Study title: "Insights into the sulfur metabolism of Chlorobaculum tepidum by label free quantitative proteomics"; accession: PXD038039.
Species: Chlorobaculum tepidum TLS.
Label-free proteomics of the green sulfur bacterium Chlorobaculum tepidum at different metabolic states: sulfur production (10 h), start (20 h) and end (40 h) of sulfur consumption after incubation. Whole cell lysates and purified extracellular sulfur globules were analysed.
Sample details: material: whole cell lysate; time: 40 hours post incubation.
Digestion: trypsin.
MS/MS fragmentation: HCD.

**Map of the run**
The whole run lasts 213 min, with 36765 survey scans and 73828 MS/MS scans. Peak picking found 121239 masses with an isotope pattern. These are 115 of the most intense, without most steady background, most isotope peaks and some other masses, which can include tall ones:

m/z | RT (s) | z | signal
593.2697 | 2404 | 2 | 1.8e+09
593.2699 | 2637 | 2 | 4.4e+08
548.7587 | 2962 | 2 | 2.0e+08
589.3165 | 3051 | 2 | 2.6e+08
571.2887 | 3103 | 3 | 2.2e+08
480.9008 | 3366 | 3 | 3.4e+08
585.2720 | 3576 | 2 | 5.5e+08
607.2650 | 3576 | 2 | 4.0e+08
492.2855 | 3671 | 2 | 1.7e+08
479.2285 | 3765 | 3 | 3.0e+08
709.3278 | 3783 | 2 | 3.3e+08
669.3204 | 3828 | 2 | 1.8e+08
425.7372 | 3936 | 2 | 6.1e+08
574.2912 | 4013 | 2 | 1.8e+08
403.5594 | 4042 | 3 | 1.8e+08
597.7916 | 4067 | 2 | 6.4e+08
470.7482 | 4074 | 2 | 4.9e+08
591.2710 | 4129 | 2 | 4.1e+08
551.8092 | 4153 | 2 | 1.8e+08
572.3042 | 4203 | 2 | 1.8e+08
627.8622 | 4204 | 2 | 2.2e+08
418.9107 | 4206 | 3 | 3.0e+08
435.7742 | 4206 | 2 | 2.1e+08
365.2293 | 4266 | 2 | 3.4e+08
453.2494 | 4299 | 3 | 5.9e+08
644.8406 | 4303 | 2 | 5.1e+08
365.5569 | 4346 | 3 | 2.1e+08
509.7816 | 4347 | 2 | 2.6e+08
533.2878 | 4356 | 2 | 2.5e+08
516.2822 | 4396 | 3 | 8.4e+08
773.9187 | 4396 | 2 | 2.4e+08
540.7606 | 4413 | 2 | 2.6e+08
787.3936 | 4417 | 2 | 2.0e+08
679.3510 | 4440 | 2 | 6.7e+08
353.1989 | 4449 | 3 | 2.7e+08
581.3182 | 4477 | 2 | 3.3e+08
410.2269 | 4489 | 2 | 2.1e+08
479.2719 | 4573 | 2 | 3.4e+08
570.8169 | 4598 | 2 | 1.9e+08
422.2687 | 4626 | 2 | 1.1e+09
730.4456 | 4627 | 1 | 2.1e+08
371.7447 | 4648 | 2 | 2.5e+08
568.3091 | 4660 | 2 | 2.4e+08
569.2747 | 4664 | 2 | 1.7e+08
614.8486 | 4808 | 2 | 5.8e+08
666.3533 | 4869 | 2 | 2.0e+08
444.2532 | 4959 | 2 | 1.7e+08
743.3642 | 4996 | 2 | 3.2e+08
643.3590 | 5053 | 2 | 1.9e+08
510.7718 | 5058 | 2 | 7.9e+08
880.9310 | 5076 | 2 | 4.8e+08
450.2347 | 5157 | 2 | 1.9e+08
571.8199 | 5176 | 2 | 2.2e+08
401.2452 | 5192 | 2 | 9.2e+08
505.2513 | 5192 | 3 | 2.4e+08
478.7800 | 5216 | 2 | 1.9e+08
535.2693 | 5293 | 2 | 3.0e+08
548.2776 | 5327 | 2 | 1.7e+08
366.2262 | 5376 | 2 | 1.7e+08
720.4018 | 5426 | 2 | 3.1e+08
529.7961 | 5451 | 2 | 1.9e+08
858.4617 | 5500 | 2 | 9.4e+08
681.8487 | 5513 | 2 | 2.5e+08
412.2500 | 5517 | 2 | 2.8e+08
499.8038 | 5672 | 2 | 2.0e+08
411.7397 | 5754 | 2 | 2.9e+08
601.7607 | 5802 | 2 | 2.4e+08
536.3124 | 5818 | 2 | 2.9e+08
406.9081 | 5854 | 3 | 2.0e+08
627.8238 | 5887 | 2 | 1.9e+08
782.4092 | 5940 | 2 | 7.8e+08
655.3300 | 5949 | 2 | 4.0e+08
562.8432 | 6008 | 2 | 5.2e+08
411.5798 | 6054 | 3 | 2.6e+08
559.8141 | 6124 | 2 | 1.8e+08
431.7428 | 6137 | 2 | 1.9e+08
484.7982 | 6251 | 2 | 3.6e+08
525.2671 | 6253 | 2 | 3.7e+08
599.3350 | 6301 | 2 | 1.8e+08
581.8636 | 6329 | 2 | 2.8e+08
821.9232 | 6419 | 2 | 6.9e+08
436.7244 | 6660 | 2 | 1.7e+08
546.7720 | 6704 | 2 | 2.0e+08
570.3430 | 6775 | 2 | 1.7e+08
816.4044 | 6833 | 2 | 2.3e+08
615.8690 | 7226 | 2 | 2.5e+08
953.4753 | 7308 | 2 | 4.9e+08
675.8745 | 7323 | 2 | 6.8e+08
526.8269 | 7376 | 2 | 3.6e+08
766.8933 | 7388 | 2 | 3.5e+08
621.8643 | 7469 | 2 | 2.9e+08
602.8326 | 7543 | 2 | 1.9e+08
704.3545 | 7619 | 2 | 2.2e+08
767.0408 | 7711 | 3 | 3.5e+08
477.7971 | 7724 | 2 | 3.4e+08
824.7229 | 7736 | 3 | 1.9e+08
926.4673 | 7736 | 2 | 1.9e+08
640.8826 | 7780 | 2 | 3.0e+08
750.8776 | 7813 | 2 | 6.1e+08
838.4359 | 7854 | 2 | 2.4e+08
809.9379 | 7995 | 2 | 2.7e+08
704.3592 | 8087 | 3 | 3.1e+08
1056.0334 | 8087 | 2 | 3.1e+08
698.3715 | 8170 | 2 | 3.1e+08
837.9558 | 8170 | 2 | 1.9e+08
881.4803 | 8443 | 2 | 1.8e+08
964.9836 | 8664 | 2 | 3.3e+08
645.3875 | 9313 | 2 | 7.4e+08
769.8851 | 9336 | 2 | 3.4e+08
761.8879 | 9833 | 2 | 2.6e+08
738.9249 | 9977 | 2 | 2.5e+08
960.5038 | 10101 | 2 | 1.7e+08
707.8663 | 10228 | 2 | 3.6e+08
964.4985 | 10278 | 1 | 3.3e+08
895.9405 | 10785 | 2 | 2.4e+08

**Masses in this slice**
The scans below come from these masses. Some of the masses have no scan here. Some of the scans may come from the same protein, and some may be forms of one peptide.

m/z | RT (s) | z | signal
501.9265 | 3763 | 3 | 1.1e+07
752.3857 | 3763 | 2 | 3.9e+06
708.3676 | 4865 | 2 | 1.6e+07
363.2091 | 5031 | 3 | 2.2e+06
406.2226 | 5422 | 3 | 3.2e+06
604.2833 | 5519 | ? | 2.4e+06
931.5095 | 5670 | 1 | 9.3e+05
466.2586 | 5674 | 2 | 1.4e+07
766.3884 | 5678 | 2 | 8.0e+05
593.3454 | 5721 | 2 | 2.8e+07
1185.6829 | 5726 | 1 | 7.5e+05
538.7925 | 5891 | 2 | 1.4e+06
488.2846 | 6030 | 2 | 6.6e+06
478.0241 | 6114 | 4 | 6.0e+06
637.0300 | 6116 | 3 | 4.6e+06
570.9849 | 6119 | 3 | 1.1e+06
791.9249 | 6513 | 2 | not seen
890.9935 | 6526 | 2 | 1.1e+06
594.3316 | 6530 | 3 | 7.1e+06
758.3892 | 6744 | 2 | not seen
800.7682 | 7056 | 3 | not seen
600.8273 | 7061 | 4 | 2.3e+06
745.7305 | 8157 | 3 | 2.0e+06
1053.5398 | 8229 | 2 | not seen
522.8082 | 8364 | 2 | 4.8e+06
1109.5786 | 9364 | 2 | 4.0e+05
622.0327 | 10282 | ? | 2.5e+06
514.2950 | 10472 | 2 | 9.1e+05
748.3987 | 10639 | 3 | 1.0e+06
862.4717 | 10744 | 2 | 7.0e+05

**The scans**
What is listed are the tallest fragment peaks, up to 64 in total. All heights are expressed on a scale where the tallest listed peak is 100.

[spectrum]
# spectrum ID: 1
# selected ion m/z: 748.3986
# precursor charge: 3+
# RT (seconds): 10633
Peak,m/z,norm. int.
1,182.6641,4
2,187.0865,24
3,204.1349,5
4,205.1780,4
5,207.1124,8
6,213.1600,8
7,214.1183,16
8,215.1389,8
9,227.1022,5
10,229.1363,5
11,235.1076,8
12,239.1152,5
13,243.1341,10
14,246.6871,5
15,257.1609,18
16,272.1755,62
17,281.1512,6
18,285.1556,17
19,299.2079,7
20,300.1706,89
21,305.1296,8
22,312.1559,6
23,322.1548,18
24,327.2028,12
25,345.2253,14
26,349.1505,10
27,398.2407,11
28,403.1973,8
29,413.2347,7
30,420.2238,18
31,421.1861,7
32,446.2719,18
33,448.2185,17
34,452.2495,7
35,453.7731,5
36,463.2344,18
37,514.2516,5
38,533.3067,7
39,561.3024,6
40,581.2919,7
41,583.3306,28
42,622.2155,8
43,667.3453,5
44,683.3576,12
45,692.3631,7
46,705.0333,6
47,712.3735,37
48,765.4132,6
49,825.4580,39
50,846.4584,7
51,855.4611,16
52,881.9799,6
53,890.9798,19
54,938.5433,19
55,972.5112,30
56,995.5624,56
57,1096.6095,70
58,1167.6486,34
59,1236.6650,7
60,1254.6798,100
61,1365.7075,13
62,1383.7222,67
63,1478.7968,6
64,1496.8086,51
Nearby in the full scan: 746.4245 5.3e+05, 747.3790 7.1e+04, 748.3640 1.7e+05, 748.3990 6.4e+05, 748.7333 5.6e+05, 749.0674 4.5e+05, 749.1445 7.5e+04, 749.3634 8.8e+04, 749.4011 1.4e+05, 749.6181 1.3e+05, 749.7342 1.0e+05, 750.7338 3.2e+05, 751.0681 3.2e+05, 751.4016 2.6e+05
Proposed sequence: IWYAGGVLESATGLIEHTGIR
ID confidence: near certain, 99%
Protein: Glycosyl transferase (CT2209, Q8KAF3)
Assigned peaks: y3 345.23 | y4 446.27 | y5 583.33 | y6 712.37 | y7 825.46 | y7^2 413.23 | y8 938.54 | y9 995.56 | y10 1096.61 | y11 1167.65 | y12 1254.68 | y13 1383.72 | y13^2 692.36 | y14 1496.81 | y17^2 855.46 | y18^2 890.98 | y19^2 972.51 | b2 300.17 | b3 463.23 | y12-H2O 1236.67 | y13-H2O 1365.71 | y13-H2O^2 683.36 | y14-H2O 1478.80 | y17-H2O^2 846.46 | y18-H2O^2 881.98 | a2 272.18 | internal-YA-CO 207.11 | internal-VL 213.16 | internal-GGV 214.12 | internal-LE-CO 215.14 | internal-YA 235.11 | internal-HT 239.12 | internal-LE 243.13 | internal-AGGV 285.16 | internal-GGVL 327.20 | internal-YAGG 349.15 | internal-WYA 421.19

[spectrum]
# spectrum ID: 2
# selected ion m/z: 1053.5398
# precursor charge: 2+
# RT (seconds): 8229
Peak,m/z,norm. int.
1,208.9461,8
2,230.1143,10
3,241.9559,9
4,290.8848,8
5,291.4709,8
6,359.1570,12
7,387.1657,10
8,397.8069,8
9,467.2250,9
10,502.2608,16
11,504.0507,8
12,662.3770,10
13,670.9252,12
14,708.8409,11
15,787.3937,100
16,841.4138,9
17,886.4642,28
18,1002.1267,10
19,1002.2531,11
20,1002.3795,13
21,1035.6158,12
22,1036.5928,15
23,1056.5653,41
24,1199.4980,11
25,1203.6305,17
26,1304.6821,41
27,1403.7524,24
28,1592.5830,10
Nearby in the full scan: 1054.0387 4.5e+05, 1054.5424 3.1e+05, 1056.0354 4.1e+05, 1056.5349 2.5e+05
Proposed sequence: SAAESGSLVTFGIVPSTPETR
ID confidence: very likely, 90%
Protein: mannose-1-phosphate guanylyltransferase (CT0309, Q8KFL7)
Assigned peaks: y4 502.26 | y7 787.39 | y8 886.46 | y10 1056.57 | y11 1203.63 | y12 1304.68 | y13 1403.75 | b3 230.11 | b4 359.16

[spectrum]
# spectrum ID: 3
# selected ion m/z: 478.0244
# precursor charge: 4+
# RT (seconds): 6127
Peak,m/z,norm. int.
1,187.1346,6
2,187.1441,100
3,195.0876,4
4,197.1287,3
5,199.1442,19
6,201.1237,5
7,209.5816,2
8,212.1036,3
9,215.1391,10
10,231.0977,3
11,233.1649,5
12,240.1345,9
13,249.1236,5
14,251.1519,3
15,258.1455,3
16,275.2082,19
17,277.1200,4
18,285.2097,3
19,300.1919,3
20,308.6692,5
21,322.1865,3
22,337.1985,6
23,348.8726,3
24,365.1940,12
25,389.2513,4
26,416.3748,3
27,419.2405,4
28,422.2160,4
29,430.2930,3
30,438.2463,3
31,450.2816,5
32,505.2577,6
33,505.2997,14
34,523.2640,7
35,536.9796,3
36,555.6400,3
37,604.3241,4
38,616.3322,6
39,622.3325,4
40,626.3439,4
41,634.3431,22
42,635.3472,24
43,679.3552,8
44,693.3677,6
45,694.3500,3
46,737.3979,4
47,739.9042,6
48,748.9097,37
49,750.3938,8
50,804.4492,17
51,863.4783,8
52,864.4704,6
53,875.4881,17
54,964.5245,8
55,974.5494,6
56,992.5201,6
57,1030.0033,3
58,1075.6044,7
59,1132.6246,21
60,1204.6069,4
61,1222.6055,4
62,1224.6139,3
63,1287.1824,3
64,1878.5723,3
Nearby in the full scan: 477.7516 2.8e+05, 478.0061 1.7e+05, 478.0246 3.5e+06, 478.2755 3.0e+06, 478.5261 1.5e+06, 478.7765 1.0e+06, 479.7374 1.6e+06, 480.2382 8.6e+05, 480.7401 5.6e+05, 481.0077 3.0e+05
Proposed sequence: VVTIGGIHGTVAGIETEKK
ID confidence: near certain, 99%
Protein: Sec translocon accessory complex subunit YajC (CT0065, Q8KGA3)
Assigned peaks: y2 275.21 | y4 505.30 | y5 634.34 | y7 804.45 | y8 875.49 | y8^2 438.25 | y9 974.55 | y10 1075.60 | y11 1132.62 | y12^2 635.35 | y15^2 748.91 | b2 199.14 | b3 300.19 | y5-H2O 616.33 | y5-H2O^2 308.67 | y12-H2O^2 626.34 | y15-H2O^2 739.90 | internal-TI-CO 187.14 | internal-HG 195.09 | internal-TI-H2O 197.13 | internal-VT 201.12 | internal-TI 215.14 | internal-ET 231.10 | internal-EK-H2O 240.13 | internal-IH 251.15 | internal-EK 258.15 | internal-GGIH 365.19

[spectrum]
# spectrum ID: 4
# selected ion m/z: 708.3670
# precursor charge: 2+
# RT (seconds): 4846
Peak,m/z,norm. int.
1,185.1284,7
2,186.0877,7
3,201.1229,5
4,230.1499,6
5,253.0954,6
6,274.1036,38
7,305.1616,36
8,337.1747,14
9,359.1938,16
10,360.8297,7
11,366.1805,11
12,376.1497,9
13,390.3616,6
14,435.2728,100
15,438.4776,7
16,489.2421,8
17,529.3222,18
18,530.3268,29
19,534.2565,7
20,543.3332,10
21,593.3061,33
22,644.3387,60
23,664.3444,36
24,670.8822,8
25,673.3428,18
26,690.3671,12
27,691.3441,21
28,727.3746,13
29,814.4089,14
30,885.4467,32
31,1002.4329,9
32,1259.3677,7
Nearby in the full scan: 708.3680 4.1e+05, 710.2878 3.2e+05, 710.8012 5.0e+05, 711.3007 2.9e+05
Proposed sequence: unknown

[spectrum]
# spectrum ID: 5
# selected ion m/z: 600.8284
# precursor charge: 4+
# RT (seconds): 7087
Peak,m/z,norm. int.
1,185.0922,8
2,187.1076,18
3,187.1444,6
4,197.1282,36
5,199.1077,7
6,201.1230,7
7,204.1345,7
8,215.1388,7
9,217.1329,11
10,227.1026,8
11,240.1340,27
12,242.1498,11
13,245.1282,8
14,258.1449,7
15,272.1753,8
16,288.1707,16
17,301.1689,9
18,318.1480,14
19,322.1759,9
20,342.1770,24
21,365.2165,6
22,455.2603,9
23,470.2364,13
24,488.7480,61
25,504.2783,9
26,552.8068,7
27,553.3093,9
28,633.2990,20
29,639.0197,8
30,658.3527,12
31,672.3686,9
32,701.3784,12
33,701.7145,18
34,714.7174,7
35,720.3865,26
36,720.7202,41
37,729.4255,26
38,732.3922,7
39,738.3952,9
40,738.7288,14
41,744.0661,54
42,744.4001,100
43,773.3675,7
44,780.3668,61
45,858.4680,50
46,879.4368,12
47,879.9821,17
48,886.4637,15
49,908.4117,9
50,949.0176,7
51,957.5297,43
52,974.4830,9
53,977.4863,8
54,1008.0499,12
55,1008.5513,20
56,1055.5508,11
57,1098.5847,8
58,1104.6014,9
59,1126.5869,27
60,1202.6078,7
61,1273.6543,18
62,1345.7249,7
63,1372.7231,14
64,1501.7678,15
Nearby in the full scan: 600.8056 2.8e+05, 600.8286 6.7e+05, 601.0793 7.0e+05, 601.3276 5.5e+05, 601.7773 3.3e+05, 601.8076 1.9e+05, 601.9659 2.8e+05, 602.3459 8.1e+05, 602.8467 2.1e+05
Proposed sequence: AVAGSTGVTRPVAEFVEKPSLER
ID confidence: near certain, 99%
Protein: mannose-1-phosphate guanylyltransferase (CT0309, Q8KFL7)
Assigned peaks: y4 504.28 | y5^2 301.17 | y6 729.43 | y6^2 365.22 | y7 858.47 | y8 957.53 | y9 1104.60 | y9^2 552.81 | y18^2 1008.05 | y18^3 672.37 | y19^3 701.38 | y20^3 720.39 | y21^3 744.07 | b3 242.15 | b19^2 949.02 | internal-TGV-H2O 240.13 | internal-TGV 258.14 | y9^2 isotope 553.31 | y19^3 isotope 701.71 | y20^3 isotope 720.72 | y21^3 isotope 744.40 | y18^2 isotope 1008.55

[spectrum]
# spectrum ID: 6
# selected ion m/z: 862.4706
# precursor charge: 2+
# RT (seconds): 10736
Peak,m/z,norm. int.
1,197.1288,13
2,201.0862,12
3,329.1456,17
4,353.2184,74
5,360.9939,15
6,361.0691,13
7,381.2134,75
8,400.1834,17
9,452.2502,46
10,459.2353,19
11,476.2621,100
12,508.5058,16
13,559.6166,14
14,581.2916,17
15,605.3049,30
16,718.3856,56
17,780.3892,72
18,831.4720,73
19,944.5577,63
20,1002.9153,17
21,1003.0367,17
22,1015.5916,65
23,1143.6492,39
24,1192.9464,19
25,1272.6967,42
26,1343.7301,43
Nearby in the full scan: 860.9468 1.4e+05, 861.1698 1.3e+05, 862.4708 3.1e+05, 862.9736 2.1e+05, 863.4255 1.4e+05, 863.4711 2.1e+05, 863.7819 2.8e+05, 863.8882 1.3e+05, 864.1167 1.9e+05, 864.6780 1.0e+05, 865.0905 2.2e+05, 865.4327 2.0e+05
Proposed sequence: (-17.03)-QIGVAEQAIILEPFGR
ID confidence: near certain, 99%
Protein: mannose-1-phosphate guanylyltransferase (CT0309, Q8KFL7)
Assigned peaks: y4 476.26 | y5 605.30 | y6 718.39 | y7 831.47 | y8 944.56 | y9 1015.59 | y10 1143.65 | y11 1272.70 | y12 1343.73 | b4 381.21 | b5 452.25 | b6 581.29 | b8 780.39 | y4-NH3 459.24 | a2 197.13 | a4 353.22 | internal-AE 201.09 | internal-AEQ 329.15 | internal-AEQA 400.18

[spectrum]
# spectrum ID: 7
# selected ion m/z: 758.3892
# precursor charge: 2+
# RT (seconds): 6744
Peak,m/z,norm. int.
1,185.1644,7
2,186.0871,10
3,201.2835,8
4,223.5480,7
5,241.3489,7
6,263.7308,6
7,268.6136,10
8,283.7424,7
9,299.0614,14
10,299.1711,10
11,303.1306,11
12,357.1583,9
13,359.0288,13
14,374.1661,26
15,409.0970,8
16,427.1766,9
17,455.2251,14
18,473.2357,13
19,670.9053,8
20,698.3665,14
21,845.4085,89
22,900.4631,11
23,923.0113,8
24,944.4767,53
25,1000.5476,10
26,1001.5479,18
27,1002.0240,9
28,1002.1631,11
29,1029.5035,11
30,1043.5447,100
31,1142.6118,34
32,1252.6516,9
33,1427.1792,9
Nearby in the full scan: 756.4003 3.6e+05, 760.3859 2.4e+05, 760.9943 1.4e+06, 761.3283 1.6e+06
Proposed sequence: TSNAVVVPMQAGWR
ID confidence: very likely, 90%
Protein: mannose-1-phosphate guanylyltransferase (CT0309, Q8KFL7)
Assigned peaks: y7 845.41 | y8 944.48 | y9 1043.54 | y10 1142.61 | b3 303.13 | b4 374.17 | b5 473.24 | b5-H2O 455.23 | internal-NA 186.09 | internal-PMQ 357.16

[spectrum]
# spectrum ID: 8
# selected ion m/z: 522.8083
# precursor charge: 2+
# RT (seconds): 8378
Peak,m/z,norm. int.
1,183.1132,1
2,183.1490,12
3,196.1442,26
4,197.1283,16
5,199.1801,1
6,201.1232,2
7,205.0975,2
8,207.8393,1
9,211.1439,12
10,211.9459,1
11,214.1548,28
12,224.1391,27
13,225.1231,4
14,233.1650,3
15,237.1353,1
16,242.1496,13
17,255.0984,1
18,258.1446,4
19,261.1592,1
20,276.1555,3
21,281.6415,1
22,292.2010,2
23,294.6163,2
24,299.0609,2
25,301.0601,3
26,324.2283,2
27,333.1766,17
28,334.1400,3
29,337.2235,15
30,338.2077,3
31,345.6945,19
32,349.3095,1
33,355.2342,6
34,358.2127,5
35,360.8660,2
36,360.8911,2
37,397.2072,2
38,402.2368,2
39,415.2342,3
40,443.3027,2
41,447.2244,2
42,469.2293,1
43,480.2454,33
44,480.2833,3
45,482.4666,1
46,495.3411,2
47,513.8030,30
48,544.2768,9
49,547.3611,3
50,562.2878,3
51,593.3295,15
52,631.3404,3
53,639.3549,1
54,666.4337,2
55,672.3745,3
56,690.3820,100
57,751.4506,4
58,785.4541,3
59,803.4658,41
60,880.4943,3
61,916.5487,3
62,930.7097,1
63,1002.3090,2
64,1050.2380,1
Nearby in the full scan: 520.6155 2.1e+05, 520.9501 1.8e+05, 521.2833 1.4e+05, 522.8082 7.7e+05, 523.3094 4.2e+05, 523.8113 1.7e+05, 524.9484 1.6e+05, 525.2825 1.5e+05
Proposed sequence: QLLPLFGEK
ID confidence: near certain, 99%
Protein: mannose-1-phosphate guanylyltransferase (CT0309, Q8KFL7)
Assigned peaks: y2 276.16 | y3 333.18 | y4 480.25 | y5 593.33 | y6 690.38 | y6^2 345.69 | y7 803.47 | y7^2 402.24 | y8 916.55 | b2 242.15 | b3 355.23 | y2-H2O 258.14 | y6-H2O 672.37 | y7-H2O 785.45 | b2-H2O 224.14 | b2-NH3 225.12 | b3-H2O 337.22 | b3-NH3 338.21 | b5-H2O 547.36 | b7-H2O 751.45 | b8-H2O 880.49 | a2 214.15 | p-H2O^2 513.80 | internal-LP-CO 183.15 | internal-FG 205.10 | internal-LP 211.14 | internal-LF-CO 233.17 | internal-LF 261.16 | internal-LLP 324.23 | internal-FGE 334.14 | internal-PLF 358.21 | internal-PLFG 415.23 | internal-LFGE 447.22 | internal-PLFGE 544.28

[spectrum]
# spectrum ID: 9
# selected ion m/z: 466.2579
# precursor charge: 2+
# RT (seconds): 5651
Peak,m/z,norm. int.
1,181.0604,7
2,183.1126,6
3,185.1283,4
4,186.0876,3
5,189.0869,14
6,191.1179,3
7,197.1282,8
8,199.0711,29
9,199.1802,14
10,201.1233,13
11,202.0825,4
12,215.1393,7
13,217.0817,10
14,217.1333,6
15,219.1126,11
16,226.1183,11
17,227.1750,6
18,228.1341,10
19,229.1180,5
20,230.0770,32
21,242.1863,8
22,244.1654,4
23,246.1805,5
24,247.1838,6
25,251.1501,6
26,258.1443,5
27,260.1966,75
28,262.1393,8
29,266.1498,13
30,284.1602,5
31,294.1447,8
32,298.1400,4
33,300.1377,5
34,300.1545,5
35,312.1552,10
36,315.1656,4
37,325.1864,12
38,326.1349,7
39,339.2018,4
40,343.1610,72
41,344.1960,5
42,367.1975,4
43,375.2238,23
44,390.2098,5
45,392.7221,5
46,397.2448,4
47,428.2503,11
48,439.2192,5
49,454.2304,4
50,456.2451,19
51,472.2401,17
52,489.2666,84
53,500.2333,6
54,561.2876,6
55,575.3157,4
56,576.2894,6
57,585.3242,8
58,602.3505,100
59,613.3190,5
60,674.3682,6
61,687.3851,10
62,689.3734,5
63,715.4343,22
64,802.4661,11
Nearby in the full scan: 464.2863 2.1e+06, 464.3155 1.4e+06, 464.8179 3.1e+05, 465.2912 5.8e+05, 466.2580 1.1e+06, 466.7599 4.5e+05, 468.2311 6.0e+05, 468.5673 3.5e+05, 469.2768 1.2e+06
Proposed sequence: ESLLNDIK
ID confidence: near certain, 99%
Protein: Sec translocon accessory complex subunit YajC (CT0065, Q8KGA3)
Assigned peaks: y2 260.20 | y3 375.22 | y4 489.27 | y5 602.35 | y6 715.43 | y7 802.47 | b2 217.08 | y2-H2O 242.19 | y4-NH3 472.24 | y5-NH3 585.32 | b2-H2O 199.07 | b3-H2O 312.16 | a2 189.09 | internal-SL-H2O 183.11 | internal-LL-CO 199.18 | internal-SL 201.12 | internal-ND-CO 202.08 | internal-LL 227.18 | internal-LN 228.13 | internal-DI 229.12 | internal-ND 230.08 | internal-LND 343.16 | internal-SLLN 428.25 | internal-LLND 456.25

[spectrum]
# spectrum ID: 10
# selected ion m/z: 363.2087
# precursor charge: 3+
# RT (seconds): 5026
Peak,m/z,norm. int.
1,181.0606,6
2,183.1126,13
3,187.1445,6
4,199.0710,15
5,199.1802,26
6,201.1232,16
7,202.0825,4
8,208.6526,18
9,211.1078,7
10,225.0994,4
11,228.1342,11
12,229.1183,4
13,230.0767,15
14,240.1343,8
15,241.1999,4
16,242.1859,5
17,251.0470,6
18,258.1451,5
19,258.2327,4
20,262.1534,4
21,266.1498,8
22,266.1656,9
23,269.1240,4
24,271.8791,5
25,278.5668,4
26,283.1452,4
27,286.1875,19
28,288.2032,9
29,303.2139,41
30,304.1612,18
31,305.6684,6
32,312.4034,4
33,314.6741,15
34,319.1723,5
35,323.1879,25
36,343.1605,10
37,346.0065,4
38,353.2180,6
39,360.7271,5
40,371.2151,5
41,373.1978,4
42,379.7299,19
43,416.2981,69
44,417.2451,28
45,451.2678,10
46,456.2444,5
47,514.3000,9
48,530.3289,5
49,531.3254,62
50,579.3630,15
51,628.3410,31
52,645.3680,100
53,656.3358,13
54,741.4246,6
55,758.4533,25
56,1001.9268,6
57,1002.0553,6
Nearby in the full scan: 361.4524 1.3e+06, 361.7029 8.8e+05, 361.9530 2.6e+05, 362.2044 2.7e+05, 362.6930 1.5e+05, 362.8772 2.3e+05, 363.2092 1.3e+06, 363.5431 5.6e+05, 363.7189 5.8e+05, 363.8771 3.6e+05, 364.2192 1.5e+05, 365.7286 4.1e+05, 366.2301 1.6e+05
Relative to scan 9, this peptide measures about 156.10 Da heavier. Shifted by that mass: scan 9's y2 to 416.30 (y3 here), y3 to 531.33 (y4 here), y4 to 645.37 (y5 here), y5 to 758.45 (y6 here).
Proposed sequence: ESLLNDIKR
ID confidence: near certain, 99%
Protein: Sec translocon accessory complex subunit YajC (CT0065, Q8KGA3)
Assigned peaks: y2 303.21 | y3 416.30 | y3^2 208.65 | y4 531.33 | y4^2 266.17 | y5 645.37 | y5^2 323.19 | y6 758.45 | y6^2 379.73 | y2-NH3 286.19 | y4-NH3 514.30 | y5-NH3 628.34 | y5-NH3^2 314.67 | y6-NH3 741.42 | y6-NH3^2 371.22 | b2-H2O 199.07 | internal-SL-H2O 183.11 | internal-SL 201.12 | internal-ND-CO 202.08 | internal-LN 228.13 | internal-DI 229.12 | internal-ND 230.08 | internal-IK 242.19 | internal-LND 343.16 | internal-LLND 456.24

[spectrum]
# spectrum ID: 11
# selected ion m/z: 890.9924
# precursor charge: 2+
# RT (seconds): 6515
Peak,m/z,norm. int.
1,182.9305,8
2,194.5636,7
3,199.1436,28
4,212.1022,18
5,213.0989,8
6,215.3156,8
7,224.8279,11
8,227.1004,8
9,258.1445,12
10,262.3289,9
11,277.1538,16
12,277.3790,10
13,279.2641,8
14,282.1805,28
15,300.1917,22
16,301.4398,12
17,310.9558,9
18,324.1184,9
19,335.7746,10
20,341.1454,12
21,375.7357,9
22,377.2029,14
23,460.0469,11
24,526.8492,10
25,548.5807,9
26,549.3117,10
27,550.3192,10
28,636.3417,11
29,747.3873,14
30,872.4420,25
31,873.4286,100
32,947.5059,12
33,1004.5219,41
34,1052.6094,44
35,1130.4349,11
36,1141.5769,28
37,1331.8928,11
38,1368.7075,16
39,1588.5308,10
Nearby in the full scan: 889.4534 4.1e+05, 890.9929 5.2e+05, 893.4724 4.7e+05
Against scan 3, the neutral mass is about 128.10 Da lighter. Shared peaks include that scan's b2 and b3. Shifted by that mass: that scan's y4 to 377.20 (y3 here), y8 to 747.39 (y7 here), y10 to 947.51 (y9 here), y11 to 1004.52 (y10 here).
Proposed sequence: VVTIGGIHGTVAGIETEK
ID confidence: very likely, 90%
Protein: Sec translocon accessory complex subunit YajC (CT0065, Q8KGA3)
Assigned peaks: y3 377.20 | y7 747.39 | y9 947.51 | y10 1004.52 | y11 1141.58 | y14 1368.71 | b2 199.14 | b3 300.19 | y2-H2O 258.14 | b3-H2O 282.18

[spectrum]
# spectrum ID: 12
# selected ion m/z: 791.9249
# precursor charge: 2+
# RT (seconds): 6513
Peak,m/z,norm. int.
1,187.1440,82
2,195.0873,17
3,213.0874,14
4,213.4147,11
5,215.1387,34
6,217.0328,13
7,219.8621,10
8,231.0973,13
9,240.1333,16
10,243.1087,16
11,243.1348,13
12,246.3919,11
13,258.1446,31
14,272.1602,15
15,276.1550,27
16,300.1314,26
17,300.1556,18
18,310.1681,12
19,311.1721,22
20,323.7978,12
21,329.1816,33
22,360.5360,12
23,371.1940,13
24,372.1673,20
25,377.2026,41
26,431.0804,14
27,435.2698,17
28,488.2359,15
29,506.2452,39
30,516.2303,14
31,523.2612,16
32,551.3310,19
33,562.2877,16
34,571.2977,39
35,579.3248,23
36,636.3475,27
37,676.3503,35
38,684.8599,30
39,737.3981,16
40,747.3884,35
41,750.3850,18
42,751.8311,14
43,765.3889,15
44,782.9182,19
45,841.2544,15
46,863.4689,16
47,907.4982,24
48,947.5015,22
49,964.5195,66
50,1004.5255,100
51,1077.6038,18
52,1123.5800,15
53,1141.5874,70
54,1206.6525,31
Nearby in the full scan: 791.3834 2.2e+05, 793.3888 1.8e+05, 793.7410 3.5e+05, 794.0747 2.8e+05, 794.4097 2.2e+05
Compared with scan 11, this peptide measures about 198.13 Da lighter. Recurring here: that scan's y3, y7, y9, y10 and y11.
Proposed sequence: TIGGIHGTVAGIETEK
ID confidence: near certain, 99%
Protein: Sec translocon accessory complex subunit YajC (CT0065, Q8KGA3)
Assigned peaks: y2 276.16 | y3 377.20 | y4 506.25 | y6 676.35 | y7 747.39 | y9 947.50 | y10 1004.53 | y11 1141.59 | y11^2 571.30 | y14^2 684.86 | b2 215.14 | b3 272.16 | b4 329.18 | b6 579.32 | b7 636.35 | b8 737.40 | b10 907.50 | b11 964.52 | b12 1077.60 | b13 1206.65 | y2-H2O 258.14 | y4-H2O 488.24 | y11-H2O 1123.58 | y11-H2O^2 562.29 | b4-H2O 311.17 | a2 187.14 | a6 551.33 | p-H2O^2 782.92 | internal-HG 195.09 | internal-ET-H2O 213.09 | internal-ET 231.10 | internal-IE 243.13 | internal-GIE 300.16 | internal-AGIE 371.19

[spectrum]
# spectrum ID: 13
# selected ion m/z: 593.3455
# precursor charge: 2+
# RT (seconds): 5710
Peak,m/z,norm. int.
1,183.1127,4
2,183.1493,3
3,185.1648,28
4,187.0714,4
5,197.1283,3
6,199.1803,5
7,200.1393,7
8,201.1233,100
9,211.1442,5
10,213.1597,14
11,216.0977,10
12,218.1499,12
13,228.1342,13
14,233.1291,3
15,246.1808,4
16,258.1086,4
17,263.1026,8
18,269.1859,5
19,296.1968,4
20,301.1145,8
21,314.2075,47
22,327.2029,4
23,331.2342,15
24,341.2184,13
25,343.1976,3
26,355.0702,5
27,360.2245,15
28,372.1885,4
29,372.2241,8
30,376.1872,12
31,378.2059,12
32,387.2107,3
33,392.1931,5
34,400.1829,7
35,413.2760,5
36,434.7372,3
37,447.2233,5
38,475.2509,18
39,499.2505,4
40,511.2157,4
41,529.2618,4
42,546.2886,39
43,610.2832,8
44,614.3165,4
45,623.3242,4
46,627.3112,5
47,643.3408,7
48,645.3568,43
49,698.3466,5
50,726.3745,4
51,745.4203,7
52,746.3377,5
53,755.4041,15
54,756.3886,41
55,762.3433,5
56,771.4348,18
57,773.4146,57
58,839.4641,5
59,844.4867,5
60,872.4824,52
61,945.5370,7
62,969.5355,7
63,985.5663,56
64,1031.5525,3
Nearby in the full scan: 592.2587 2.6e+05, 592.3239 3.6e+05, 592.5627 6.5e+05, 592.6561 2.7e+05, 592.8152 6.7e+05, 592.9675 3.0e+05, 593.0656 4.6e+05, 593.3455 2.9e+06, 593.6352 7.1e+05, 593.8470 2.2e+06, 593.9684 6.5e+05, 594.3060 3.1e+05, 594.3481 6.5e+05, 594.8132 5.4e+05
Proposed sequence: TVLVQVADNVK
ID confidence: near certain, 99%
Protein: Sec translocon accessory complex subunit YajC (CT0065, Q8KGA3)
Assigned peaks: y2 246.18 | y3 360.22 | y4 475.25 | y5 546.29 | y6 645.36 | y7 773.41 | y7^2 387.21 | y8 872.48 | y9 985.57 | b2 201.12 | b3 314.21 | b4 413.28 | y3-NH3 343.20 | y5-NH3 529.26 | y7-H2O 755.40 | y7-NH3 756.39 | y7-H2O^2 378.21 | b2-H2O 183.11 | b3-H2O 296.20 | internal-VL-CO 185.16 | internal-AD 187.07 | internal-VQ-CO 200.14 | internal-VL 213.16 | internal-VQ 228.13 | internal-ADN 301.11 | internal-VQV 327.20 | internal-LVQ 341.22 | internal-VADN 400.18

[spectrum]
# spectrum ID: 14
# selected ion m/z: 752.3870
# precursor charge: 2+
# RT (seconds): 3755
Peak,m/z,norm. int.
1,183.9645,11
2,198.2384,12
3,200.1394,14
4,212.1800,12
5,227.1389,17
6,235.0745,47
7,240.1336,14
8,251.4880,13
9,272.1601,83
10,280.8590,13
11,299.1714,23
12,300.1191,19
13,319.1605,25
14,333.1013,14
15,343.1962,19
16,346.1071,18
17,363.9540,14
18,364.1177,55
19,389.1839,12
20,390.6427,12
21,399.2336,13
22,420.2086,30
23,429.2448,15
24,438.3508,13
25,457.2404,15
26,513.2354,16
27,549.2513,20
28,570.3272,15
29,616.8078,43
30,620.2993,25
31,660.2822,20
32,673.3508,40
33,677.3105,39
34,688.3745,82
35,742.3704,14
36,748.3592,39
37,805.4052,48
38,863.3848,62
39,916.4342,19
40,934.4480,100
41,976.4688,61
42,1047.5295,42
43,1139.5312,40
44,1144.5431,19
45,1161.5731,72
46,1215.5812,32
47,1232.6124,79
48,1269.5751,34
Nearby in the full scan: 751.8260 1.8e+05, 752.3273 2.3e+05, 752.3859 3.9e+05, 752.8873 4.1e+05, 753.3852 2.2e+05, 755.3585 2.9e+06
Proposed sequence: SAIANIEKQETGDK
ID confidence: near certain, 99%
Protein: Sec translocon accessory complex subunit YajC (CT0065, Q8KGA3)
Assigned peaks: y3 319.16 | y4 420.21 | y5 549.25 | y6 677.31 | y7 805.41 | y8 934.45 | y9 1047.53 | y10 1161.57 | y11 1232.61 | y11^2 616.81 | y12^2 673.35 | b3 272.16 | b4 343.20 | b5 457.24 | b6 570.33 | y6-NH3 660.28 | y8-H2O 916.43 | y10-NH3 1144.54 | y11-NH3 1215.58 | a5 429.24 | internal-IAN 299.17
Likely also present: SM(+15.99)EYIDQTTNER, charge 2, m/z 751.82; its peaks: b2 235.07 | b3 364.12 | y5 620.30 | y6 748.36 | y7 863.38 | y8 976.47 | y9 1139.53

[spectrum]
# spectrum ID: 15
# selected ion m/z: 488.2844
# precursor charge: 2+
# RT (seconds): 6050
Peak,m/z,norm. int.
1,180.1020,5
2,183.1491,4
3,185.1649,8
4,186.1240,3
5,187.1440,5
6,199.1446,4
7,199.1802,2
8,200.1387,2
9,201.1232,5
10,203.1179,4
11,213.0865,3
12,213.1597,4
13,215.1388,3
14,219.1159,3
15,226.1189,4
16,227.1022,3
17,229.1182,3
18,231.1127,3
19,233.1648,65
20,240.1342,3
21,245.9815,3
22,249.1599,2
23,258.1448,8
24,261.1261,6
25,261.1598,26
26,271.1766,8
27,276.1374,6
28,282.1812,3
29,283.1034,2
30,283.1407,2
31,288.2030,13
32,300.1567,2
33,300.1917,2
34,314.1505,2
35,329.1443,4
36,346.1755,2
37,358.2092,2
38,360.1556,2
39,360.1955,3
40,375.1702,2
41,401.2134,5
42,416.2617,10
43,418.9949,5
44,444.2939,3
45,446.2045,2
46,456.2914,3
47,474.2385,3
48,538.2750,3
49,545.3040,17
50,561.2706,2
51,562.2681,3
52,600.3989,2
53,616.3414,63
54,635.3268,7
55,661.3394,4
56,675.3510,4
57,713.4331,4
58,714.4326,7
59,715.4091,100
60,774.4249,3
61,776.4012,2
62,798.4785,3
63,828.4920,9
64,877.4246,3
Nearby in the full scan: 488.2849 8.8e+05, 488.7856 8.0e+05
Proposed sequence: FLVAEQLR
ID confidence: near certain, 99%
Protein: mannose-1-phosphate guanylyltransferase (CT0309, Q8KFL7)
Assigned peaks: y2 288.20 | y3 416.26 | y4 545.30 | y5 616.34 | y6 715.41 | y6^2 358.21 | y7 828.49 | b2 261.16 | y2-NH3 271.18 | a2 233.16 | internal-LV-CO 185.16 | internal-LV 213.16 | internal-VAE 300.16 | internal-AEQ 329.14

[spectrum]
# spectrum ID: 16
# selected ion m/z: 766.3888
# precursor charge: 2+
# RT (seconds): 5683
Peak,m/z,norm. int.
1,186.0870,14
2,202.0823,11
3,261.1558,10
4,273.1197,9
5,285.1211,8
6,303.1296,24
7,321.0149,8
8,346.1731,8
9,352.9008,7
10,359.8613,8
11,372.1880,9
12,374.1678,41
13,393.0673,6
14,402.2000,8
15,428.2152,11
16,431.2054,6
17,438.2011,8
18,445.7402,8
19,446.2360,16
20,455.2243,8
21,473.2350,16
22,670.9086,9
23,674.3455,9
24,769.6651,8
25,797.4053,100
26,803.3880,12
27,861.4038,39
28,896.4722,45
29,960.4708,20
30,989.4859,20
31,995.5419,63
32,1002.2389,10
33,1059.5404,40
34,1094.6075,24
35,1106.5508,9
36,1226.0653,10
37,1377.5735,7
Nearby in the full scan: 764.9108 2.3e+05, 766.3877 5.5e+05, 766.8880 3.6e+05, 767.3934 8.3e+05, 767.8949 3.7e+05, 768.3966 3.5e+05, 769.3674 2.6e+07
Against scan 7, this peptide measures about 16.00 Da heavier. Shared peaks include that scan's b3, b4 and b5. Moved by the same mass: scan 7's y7 to 861.40, y8 to 960.47, y9 to 1059.54.
Proposed sequence: TSNAVVVPM(+15.99)QAGWR
ID confidence: very likely, 90%
Protein: mannose-1-phosphate guanylyltransferase (CT0309, Q8KFL7)
Assigned peaks: y7 861.40 | y7^2 431.21 | y8 960.47 | y9 1059.54 | b3 303.13 | b4 374.17 | b5 473.24 | y7-CH4SO 797.41 | y8-CH4SO 896.47 | y9-CH4SO 995.54 | y10-CH4SO 1094.61 | b3-H2O 285.12 | b5-H2O 455.22 | a4 346.17 | internal-SNA 273.12 | internal-SNAV 372.19
Likely also present: AGYGSGMGGGTGAGAGVSVEDIGQGGK, charge 3, m/z 766.35; its peaks: y3 261.16 | y5 446.24 | y7 674.35 | y8 803.39 | y10 989.49

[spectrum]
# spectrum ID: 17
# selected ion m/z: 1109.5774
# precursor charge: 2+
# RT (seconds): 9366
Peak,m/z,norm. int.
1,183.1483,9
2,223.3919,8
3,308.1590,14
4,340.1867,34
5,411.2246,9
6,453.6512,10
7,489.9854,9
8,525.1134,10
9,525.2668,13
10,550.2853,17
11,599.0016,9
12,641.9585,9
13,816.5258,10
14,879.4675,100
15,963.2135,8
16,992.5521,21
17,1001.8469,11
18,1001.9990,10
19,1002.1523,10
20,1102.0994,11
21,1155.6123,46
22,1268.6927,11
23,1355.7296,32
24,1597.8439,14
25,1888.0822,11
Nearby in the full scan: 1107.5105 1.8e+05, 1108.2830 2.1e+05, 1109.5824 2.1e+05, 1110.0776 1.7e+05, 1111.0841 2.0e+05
Proposed sequence: (-17.03)-QVPLEANQSIYIPVEELHR
ID confidence: very likely, 90%
Protein: mannose-1-phosphate guanylyltransferase (CT0309, Q8KFL7)
Assigned peaks: y7 879.47 | y8 992.55 | y9 1155.61 | y10 1268.69 | y11 1355.73 | y13 1597.84 | b3 308.16 | b5 550.29 | internal-PLE 340.19 | internal-PLEA 411.22 | internal-PLEAN 525.27

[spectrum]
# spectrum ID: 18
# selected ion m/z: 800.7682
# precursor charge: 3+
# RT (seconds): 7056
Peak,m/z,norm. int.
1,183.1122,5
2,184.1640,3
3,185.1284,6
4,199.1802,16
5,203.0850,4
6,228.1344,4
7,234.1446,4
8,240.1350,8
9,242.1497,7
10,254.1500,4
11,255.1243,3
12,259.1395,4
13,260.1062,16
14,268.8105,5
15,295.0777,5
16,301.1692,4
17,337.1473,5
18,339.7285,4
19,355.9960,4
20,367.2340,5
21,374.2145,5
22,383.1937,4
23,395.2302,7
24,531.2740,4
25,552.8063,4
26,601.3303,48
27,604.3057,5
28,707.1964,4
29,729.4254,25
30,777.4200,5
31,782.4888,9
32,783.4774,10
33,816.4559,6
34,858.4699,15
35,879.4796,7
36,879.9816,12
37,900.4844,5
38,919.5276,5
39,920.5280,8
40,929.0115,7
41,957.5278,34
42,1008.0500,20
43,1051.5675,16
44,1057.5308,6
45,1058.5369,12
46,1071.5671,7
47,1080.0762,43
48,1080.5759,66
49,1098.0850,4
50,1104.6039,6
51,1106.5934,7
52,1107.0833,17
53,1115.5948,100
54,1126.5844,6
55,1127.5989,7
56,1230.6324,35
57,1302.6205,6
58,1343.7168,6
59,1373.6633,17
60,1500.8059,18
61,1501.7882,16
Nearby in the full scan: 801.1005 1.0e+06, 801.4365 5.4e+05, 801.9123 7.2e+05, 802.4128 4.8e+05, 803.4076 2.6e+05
The same neutral mass as scan 5, at another charge. The peaks in common include that scan's b3, y5^2, y6, y7, y8, y9, y9^2 and y18^2.
Proposed sequence: AVAGSTGVTRPVAEFVEKPSLER
ID confidence: near certain, 99%
Protein: mannose-1-phosphate guanylyltransferase (CT0309, Q8KFL7)
Assigned peaks: y5 601.33 | y5^2 301.17 | y6 729.43 | y7 858.47 | y8 957.53 | y9 1104.60 | y9^2 552.81 | y13 1500.81 | y15^2 879.48 | y16^2 929.01 | y18^2 1008.05 | y19^2 1051.57 | y20^2 1080.08 | y21^2 1115.59 | b3 242.15 | b10 900.48 | y20-NH3^2 1071.57 | y21-H2O^2 1106.59 | y21-NH3^2 1107.08 | internal-VAG 228.13 | y15^2 isotope 879.98 | y20^2 isotope 1080.58

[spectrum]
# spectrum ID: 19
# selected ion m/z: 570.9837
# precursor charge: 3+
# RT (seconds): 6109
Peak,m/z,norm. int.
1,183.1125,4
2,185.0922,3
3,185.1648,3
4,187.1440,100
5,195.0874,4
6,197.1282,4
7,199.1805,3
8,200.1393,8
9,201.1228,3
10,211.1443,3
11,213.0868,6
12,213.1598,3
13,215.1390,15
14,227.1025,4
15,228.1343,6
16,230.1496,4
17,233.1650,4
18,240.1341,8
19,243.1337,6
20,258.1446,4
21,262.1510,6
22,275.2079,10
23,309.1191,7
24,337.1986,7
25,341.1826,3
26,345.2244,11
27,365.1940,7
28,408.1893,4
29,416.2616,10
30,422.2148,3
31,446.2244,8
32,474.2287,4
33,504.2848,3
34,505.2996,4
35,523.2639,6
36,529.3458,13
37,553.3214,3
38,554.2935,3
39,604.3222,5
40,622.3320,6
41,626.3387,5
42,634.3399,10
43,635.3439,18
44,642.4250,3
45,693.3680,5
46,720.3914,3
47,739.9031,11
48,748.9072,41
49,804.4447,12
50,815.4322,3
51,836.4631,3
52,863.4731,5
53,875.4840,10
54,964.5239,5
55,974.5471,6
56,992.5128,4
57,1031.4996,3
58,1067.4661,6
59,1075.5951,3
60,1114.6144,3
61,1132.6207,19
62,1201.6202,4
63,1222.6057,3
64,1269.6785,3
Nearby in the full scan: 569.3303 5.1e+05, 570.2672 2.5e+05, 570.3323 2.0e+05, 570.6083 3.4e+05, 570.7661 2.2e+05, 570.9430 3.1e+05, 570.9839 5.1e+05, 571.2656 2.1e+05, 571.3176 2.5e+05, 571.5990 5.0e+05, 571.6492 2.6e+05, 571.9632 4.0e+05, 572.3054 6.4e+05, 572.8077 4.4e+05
Against scan 12, this peptide measures about 128.09 Da heavier. The peaks in common include scan 12's b2 and b11. Moved by the same mass: scan 12's y3 to 505.30 (y4 here), y4 to 634.34 (y5 here), y6 to 804.44 (y7 here), y7 to 875.48 (y8 here), y9 to 1075.60 (y10 here).
Proposed sequence: TIGGIHGTVAGIETEKK
ID confidence: near certain, 99%
Protein: Sec translocon accessory complex subunit YajC (CT0065, Q8KGA3)
Assigned peaks: y2 275.21 | y4 505.30 | y5 634.34 | y7 804.44 | y8 875.48 | y9 974.55 | y10 1075.60 | y11 1132.62 | y12 1269.68 | y12^2 635.34 | y14^2 720.39 | y15^2 748.91 | b2 215.14 | b9 836.46 | b11 964.52 | y11-H2O 1114.61 | y12-H2O^2 626.34 | y15-H2O^2 739.90 | b2-H2O 197.13 | a2 187.14 | internal-TV-H2O 183.11 | internal-HG 195.09 | internal-TV 201.12 | internal-IGG 228.13 | internal-EK-CO 230.15 | internal-EK-H2O 240.13 | internal-IE 243.13 | internal-EK 258.14 | internal-GGIH 365.19

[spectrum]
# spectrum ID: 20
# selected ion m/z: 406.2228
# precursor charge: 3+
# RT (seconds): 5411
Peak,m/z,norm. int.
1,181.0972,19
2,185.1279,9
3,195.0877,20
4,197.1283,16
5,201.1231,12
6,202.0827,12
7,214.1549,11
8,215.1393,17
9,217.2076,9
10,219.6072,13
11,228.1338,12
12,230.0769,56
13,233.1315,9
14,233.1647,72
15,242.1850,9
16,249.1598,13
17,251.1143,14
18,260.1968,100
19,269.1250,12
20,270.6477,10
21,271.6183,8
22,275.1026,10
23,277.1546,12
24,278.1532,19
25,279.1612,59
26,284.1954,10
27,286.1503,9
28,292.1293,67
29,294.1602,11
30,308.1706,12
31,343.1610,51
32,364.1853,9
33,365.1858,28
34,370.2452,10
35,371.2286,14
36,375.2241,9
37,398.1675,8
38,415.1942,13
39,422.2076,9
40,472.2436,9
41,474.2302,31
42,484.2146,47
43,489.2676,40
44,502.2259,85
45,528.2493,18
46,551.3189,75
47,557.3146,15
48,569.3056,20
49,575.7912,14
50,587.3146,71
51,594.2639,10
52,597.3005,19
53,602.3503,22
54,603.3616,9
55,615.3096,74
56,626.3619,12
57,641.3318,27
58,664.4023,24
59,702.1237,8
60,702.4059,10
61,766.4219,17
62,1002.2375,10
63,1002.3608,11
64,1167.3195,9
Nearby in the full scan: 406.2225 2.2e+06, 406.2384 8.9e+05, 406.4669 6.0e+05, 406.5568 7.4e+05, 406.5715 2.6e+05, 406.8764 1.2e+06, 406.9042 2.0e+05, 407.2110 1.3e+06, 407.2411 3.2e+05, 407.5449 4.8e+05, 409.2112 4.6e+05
Compared with scan 9, this peptide measures about 285.15 Da heavier. Shared peaks include that scan's y2, y3, y4 and y5. Shifted by that mass: scan 9's b2 to 502.23 (b4 here).
Proposed sequence: ERESLLNDIK
ID confidence: near certain, 99%
Protein: Sec translocon accessory complex subunit YajC (CT0065, Q8KGA3)
Assigned peaks: y2 260.20 | y3 375.22 | y4 489.27 | y5 602.35 | b2 286.15 | b3 415.19 | b4 502.23 | b5 615.31 | y2-H2O 242.19 | y4-NH3 472.24 | b2-NH3 269.13 | b3-NH3 398.17 | b4-H2O 484.21 | b5-H2O 597.30 | a4 474.23 | a5 587.31 | internal-LND 343.16

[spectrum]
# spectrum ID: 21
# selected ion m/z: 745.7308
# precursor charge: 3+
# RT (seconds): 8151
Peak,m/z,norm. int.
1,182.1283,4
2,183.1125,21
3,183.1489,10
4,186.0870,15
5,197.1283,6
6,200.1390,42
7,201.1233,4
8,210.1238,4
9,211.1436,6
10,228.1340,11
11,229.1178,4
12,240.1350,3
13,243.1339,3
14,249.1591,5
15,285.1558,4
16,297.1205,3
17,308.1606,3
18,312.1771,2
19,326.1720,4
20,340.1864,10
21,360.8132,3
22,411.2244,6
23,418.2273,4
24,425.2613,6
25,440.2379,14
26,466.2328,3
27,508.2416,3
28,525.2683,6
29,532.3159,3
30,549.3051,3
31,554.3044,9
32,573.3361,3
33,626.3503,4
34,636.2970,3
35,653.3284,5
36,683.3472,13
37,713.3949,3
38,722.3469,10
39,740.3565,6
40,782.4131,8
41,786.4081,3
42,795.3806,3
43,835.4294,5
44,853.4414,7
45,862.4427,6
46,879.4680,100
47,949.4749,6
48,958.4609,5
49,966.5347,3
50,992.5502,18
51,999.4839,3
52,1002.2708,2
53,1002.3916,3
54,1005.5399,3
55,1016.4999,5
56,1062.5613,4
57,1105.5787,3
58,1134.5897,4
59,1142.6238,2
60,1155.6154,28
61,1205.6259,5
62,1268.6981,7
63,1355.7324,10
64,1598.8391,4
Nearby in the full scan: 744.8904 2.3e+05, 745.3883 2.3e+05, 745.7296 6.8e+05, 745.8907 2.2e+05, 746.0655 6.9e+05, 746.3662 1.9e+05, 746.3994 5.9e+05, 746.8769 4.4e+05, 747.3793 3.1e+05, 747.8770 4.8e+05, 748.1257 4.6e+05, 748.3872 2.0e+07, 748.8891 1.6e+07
Compared with scan 17, this peptide measures about 17.03 Da heavier. The peaks in common include scan 17's y7, y8, y9, y10 and y11.
Proposed sequence: QVPLEANQSIYIPVEELHR
ID confidence: near certain, 99%
Protein: mannose-1-phosphate guanylyltransferase (CT0309, Q8KFL7)
Assigned peaks: y2 312.18 | y3 425.26 | y4 554.30 | y5 683.35 | y6 782.41 | y7 879.47 | y7^2 440.24 | y8 992.55 | y9 1155.62 | y10 1268.70 | y11 1355.73 | b2 228.13 | b2-H2O 210.12 | b3-NH3 308.16 | b5-H2O 549.31 | b8-H2O 862.44 | b9-H2O 949.47 | b10-H2O 1062.56 | a2 200.14 | internal-SI-H2O 183.11 | internal-PL-CO 183.15 | internal-AN 186.09 | internal-VP 197.13 | internal-SI 201.12 | internal-PL 211.14 | internal-VE 229.12 | internal-LE 243.13 | internal-PVE 326.17 | internal-PLE 340.19 | internal-PLEA 411.22 | internal-PLEAN 525.27 | internal-PLEANQ 653.33

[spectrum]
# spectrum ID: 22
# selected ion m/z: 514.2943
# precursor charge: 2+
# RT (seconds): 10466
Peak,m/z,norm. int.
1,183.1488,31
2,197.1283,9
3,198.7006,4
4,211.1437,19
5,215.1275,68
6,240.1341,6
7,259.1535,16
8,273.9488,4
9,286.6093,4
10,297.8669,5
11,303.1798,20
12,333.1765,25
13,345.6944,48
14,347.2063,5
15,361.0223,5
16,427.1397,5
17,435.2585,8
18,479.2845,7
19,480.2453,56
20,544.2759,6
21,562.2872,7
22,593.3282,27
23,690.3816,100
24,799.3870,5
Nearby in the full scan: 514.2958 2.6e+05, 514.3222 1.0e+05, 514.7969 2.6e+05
Against scan 8, this peptide measures about 17.03 Da lighter. Shared peaks include scan 8's y3, y4, y5, y6 and y6^2.
Proposed sequence: (-17.03)-QLLPLFGEK
ID confidence: near certain, 99%
Protein: mannose-1-phosphate guanylyltransferase (CT0309, Q8KFL7)
Assigned peaks: y3 333.18 | y4 480.25 | y5 593.33 | y6 690.38 | y6^2 345.69 | b4 435.26 | a2 197.13 | internal-LP-CO 183.15 | internal-LP 211.14 | internal-PLFGE 544.28

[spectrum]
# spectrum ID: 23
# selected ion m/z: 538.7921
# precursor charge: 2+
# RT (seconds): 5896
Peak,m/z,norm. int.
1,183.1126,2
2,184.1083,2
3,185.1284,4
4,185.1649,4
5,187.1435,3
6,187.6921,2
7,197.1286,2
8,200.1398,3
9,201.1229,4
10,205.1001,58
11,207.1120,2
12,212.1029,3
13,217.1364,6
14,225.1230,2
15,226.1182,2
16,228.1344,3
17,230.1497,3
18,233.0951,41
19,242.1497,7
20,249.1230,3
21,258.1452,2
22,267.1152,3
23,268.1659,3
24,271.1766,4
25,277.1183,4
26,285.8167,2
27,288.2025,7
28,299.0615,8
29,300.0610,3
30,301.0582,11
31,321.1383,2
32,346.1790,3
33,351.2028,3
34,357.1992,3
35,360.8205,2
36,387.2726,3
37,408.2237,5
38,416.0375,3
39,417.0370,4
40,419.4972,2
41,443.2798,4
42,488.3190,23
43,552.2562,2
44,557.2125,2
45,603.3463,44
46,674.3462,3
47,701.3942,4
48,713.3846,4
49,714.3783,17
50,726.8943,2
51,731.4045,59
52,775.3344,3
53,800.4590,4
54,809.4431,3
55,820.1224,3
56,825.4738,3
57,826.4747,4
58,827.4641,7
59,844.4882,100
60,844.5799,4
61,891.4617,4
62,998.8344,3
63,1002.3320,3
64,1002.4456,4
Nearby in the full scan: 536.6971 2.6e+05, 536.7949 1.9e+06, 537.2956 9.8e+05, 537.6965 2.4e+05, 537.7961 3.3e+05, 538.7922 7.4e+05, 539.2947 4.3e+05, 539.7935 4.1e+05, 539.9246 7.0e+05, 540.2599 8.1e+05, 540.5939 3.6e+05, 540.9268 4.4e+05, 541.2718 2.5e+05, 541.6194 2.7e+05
Proposed sequence: TMLQDTVLR
ID confidence: near certain, 99%
Protein: mannose-1-phosphate guanylyltransferase (CT0309, Q8KFL7)
Assigned peaks: y2 288.20 | y3 387.27 | y4 488.32 | y5 603.35 | y6 731.40 | y7 844.49 | b2 233.10 | b3 346.18 | y2-NH3 271.18 | y6-NH3 714.38 | y6-H2O^2 357.20 | y7-H2O 826.47 | y7-NH3 827.46 | a2 205.10 | internal-TV-H2O 183.11 | internal-TV 201.12 | internal-LQ 242.15

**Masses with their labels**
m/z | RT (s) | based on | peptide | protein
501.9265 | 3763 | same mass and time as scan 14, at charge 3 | SAIANIEKQETGDK | Sec translocon accessory complex subunit YajC (Q8KGA3)
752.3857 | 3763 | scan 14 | SAIANIEKQETGDK | Sec translocon accessory complex subunit YajC (Q8KGA3)
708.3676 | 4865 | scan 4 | unknown | -
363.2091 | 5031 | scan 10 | ESLLNDIKR | Sec translocon accessory complex subunit YajC (Q8KGA3)
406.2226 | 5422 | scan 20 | ERESLLNDIK | Sec translocon accessory complex subunit YajC (Q8KGA3)
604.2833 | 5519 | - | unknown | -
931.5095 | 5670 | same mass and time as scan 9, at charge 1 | ESLLNDIK | Sec translocon accessory complex subunit YajC (Q8KGA3)
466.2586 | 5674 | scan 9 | ESLLNDIK | Sec translocon accessory complex subunit YajC (Q8KGA3)
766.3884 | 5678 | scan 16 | TSNAVVVPM(+15.99)QAGWR | mannose-1-phosphate guanylyltransferase (Q8KFL7)
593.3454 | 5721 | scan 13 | TVLVQVADNVK | Sec translocon accessory complex subunit YajC (Q8KGA3)
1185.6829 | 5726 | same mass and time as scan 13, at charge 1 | TVLVQVADNVK | Sec translocon accessory complex subunit YajC (Q8KGA3)
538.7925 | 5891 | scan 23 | TMLQDTVLR | mannose-1-phosphate guanylyltransferase (Q8KFL7)
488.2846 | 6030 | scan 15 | FLVAEQLR | mannose-1-phosphate guanylyltransferase (Q8KFL7)
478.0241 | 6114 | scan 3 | VVTIGGIHGTVAGIETEKK | Sec translocon accessory complex subunit YajC (Q8KGA3)
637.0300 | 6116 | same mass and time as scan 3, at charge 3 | VVTIGGIHGTVAGIETEKK | Sec translocon accessory complex subunit YajC (Q8KGA3)
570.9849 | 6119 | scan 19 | TIGGIHGTVAGIETEKK | Sec translocon accessory complex subunit YajC (Q8KGA3)
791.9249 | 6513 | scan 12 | TIGGIHGTVAGIETEK | Sec translocon accessory complex subunit YajC (Q8KGA3)
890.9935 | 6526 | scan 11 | VVTIGGIHGTVAGIETEK | Sec translocon accessory complex subunit YajC (Q8KGA3)
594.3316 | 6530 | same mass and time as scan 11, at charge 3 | VVTIGGIHGTVAGIETEK | Sec translocon accessory complex subunit YajC (Q8KGA3)
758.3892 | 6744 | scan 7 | TSNAVVVPMQAGWR | mannose-1-phosphate guanylyltransferase (Q8KFL7)
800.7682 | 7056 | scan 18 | AVAGSTGVTRPVAEFVEKPSLER | mannose-1-phosphate guanylyltransferase (Q8KFL7)
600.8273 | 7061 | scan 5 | AVAGSTGVTRPVAEFVEKPSLER | mannose-1-phosphate guanylyltransferase (Q8KFL7)
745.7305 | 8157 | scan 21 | QVPLEANQSIYIPVEELHR | mannose-1-phosphate guanylyltransferase (Q8KFL7)
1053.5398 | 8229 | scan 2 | SAAESGSLVTFGIVPSTPETR | mannose-1-phosphate guanylyltransferase (Q8KFL7)
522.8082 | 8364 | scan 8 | QLLPLFGEK | mannose-1-phosphate guanylyltransferase (Q8KFL7)
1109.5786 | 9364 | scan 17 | (-17.03)-QVPLEANQSIYIPVEELHR | mannose-1-phosphate guanylyltransferase (Q8KFL7)
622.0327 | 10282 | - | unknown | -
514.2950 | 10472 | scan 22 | (-17.03)-QLLPLFGEK | mannose-1-phosphate guanylyltransferase (Q8KFL7)
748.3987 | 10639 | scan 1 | IWYAGGVLESATGLIEHTGIR | Glycosyl transferase (Q8KAF3)
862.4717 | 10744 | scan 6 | (-17.03)-QIGVAEQAIILEPFGR | mannose-1-phosphate guanylyltransferase (Q8KFL7)

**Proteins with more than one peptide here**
- Scans 2, 5, 6, 7, 8, 15, 16, 17, 18, 21, 22 and 23: 8 peptides of mannose-1-phosphate guanylyltransferase (CT0309, Q8KFL7). These scans cover residues 27-44, 64-87, 133-153, 159-181, 257-270 and 417-435 of its 470 residues.
- Scans 3, 9, 10, 11, 12, 13, 14, 19 and 20: 9 peptides of Sec translocon accessory complex subunit YajC (CT0065, Q8KGA3). These scans cover residues 50-60, 64-93 and 99-112 of its 117 residues.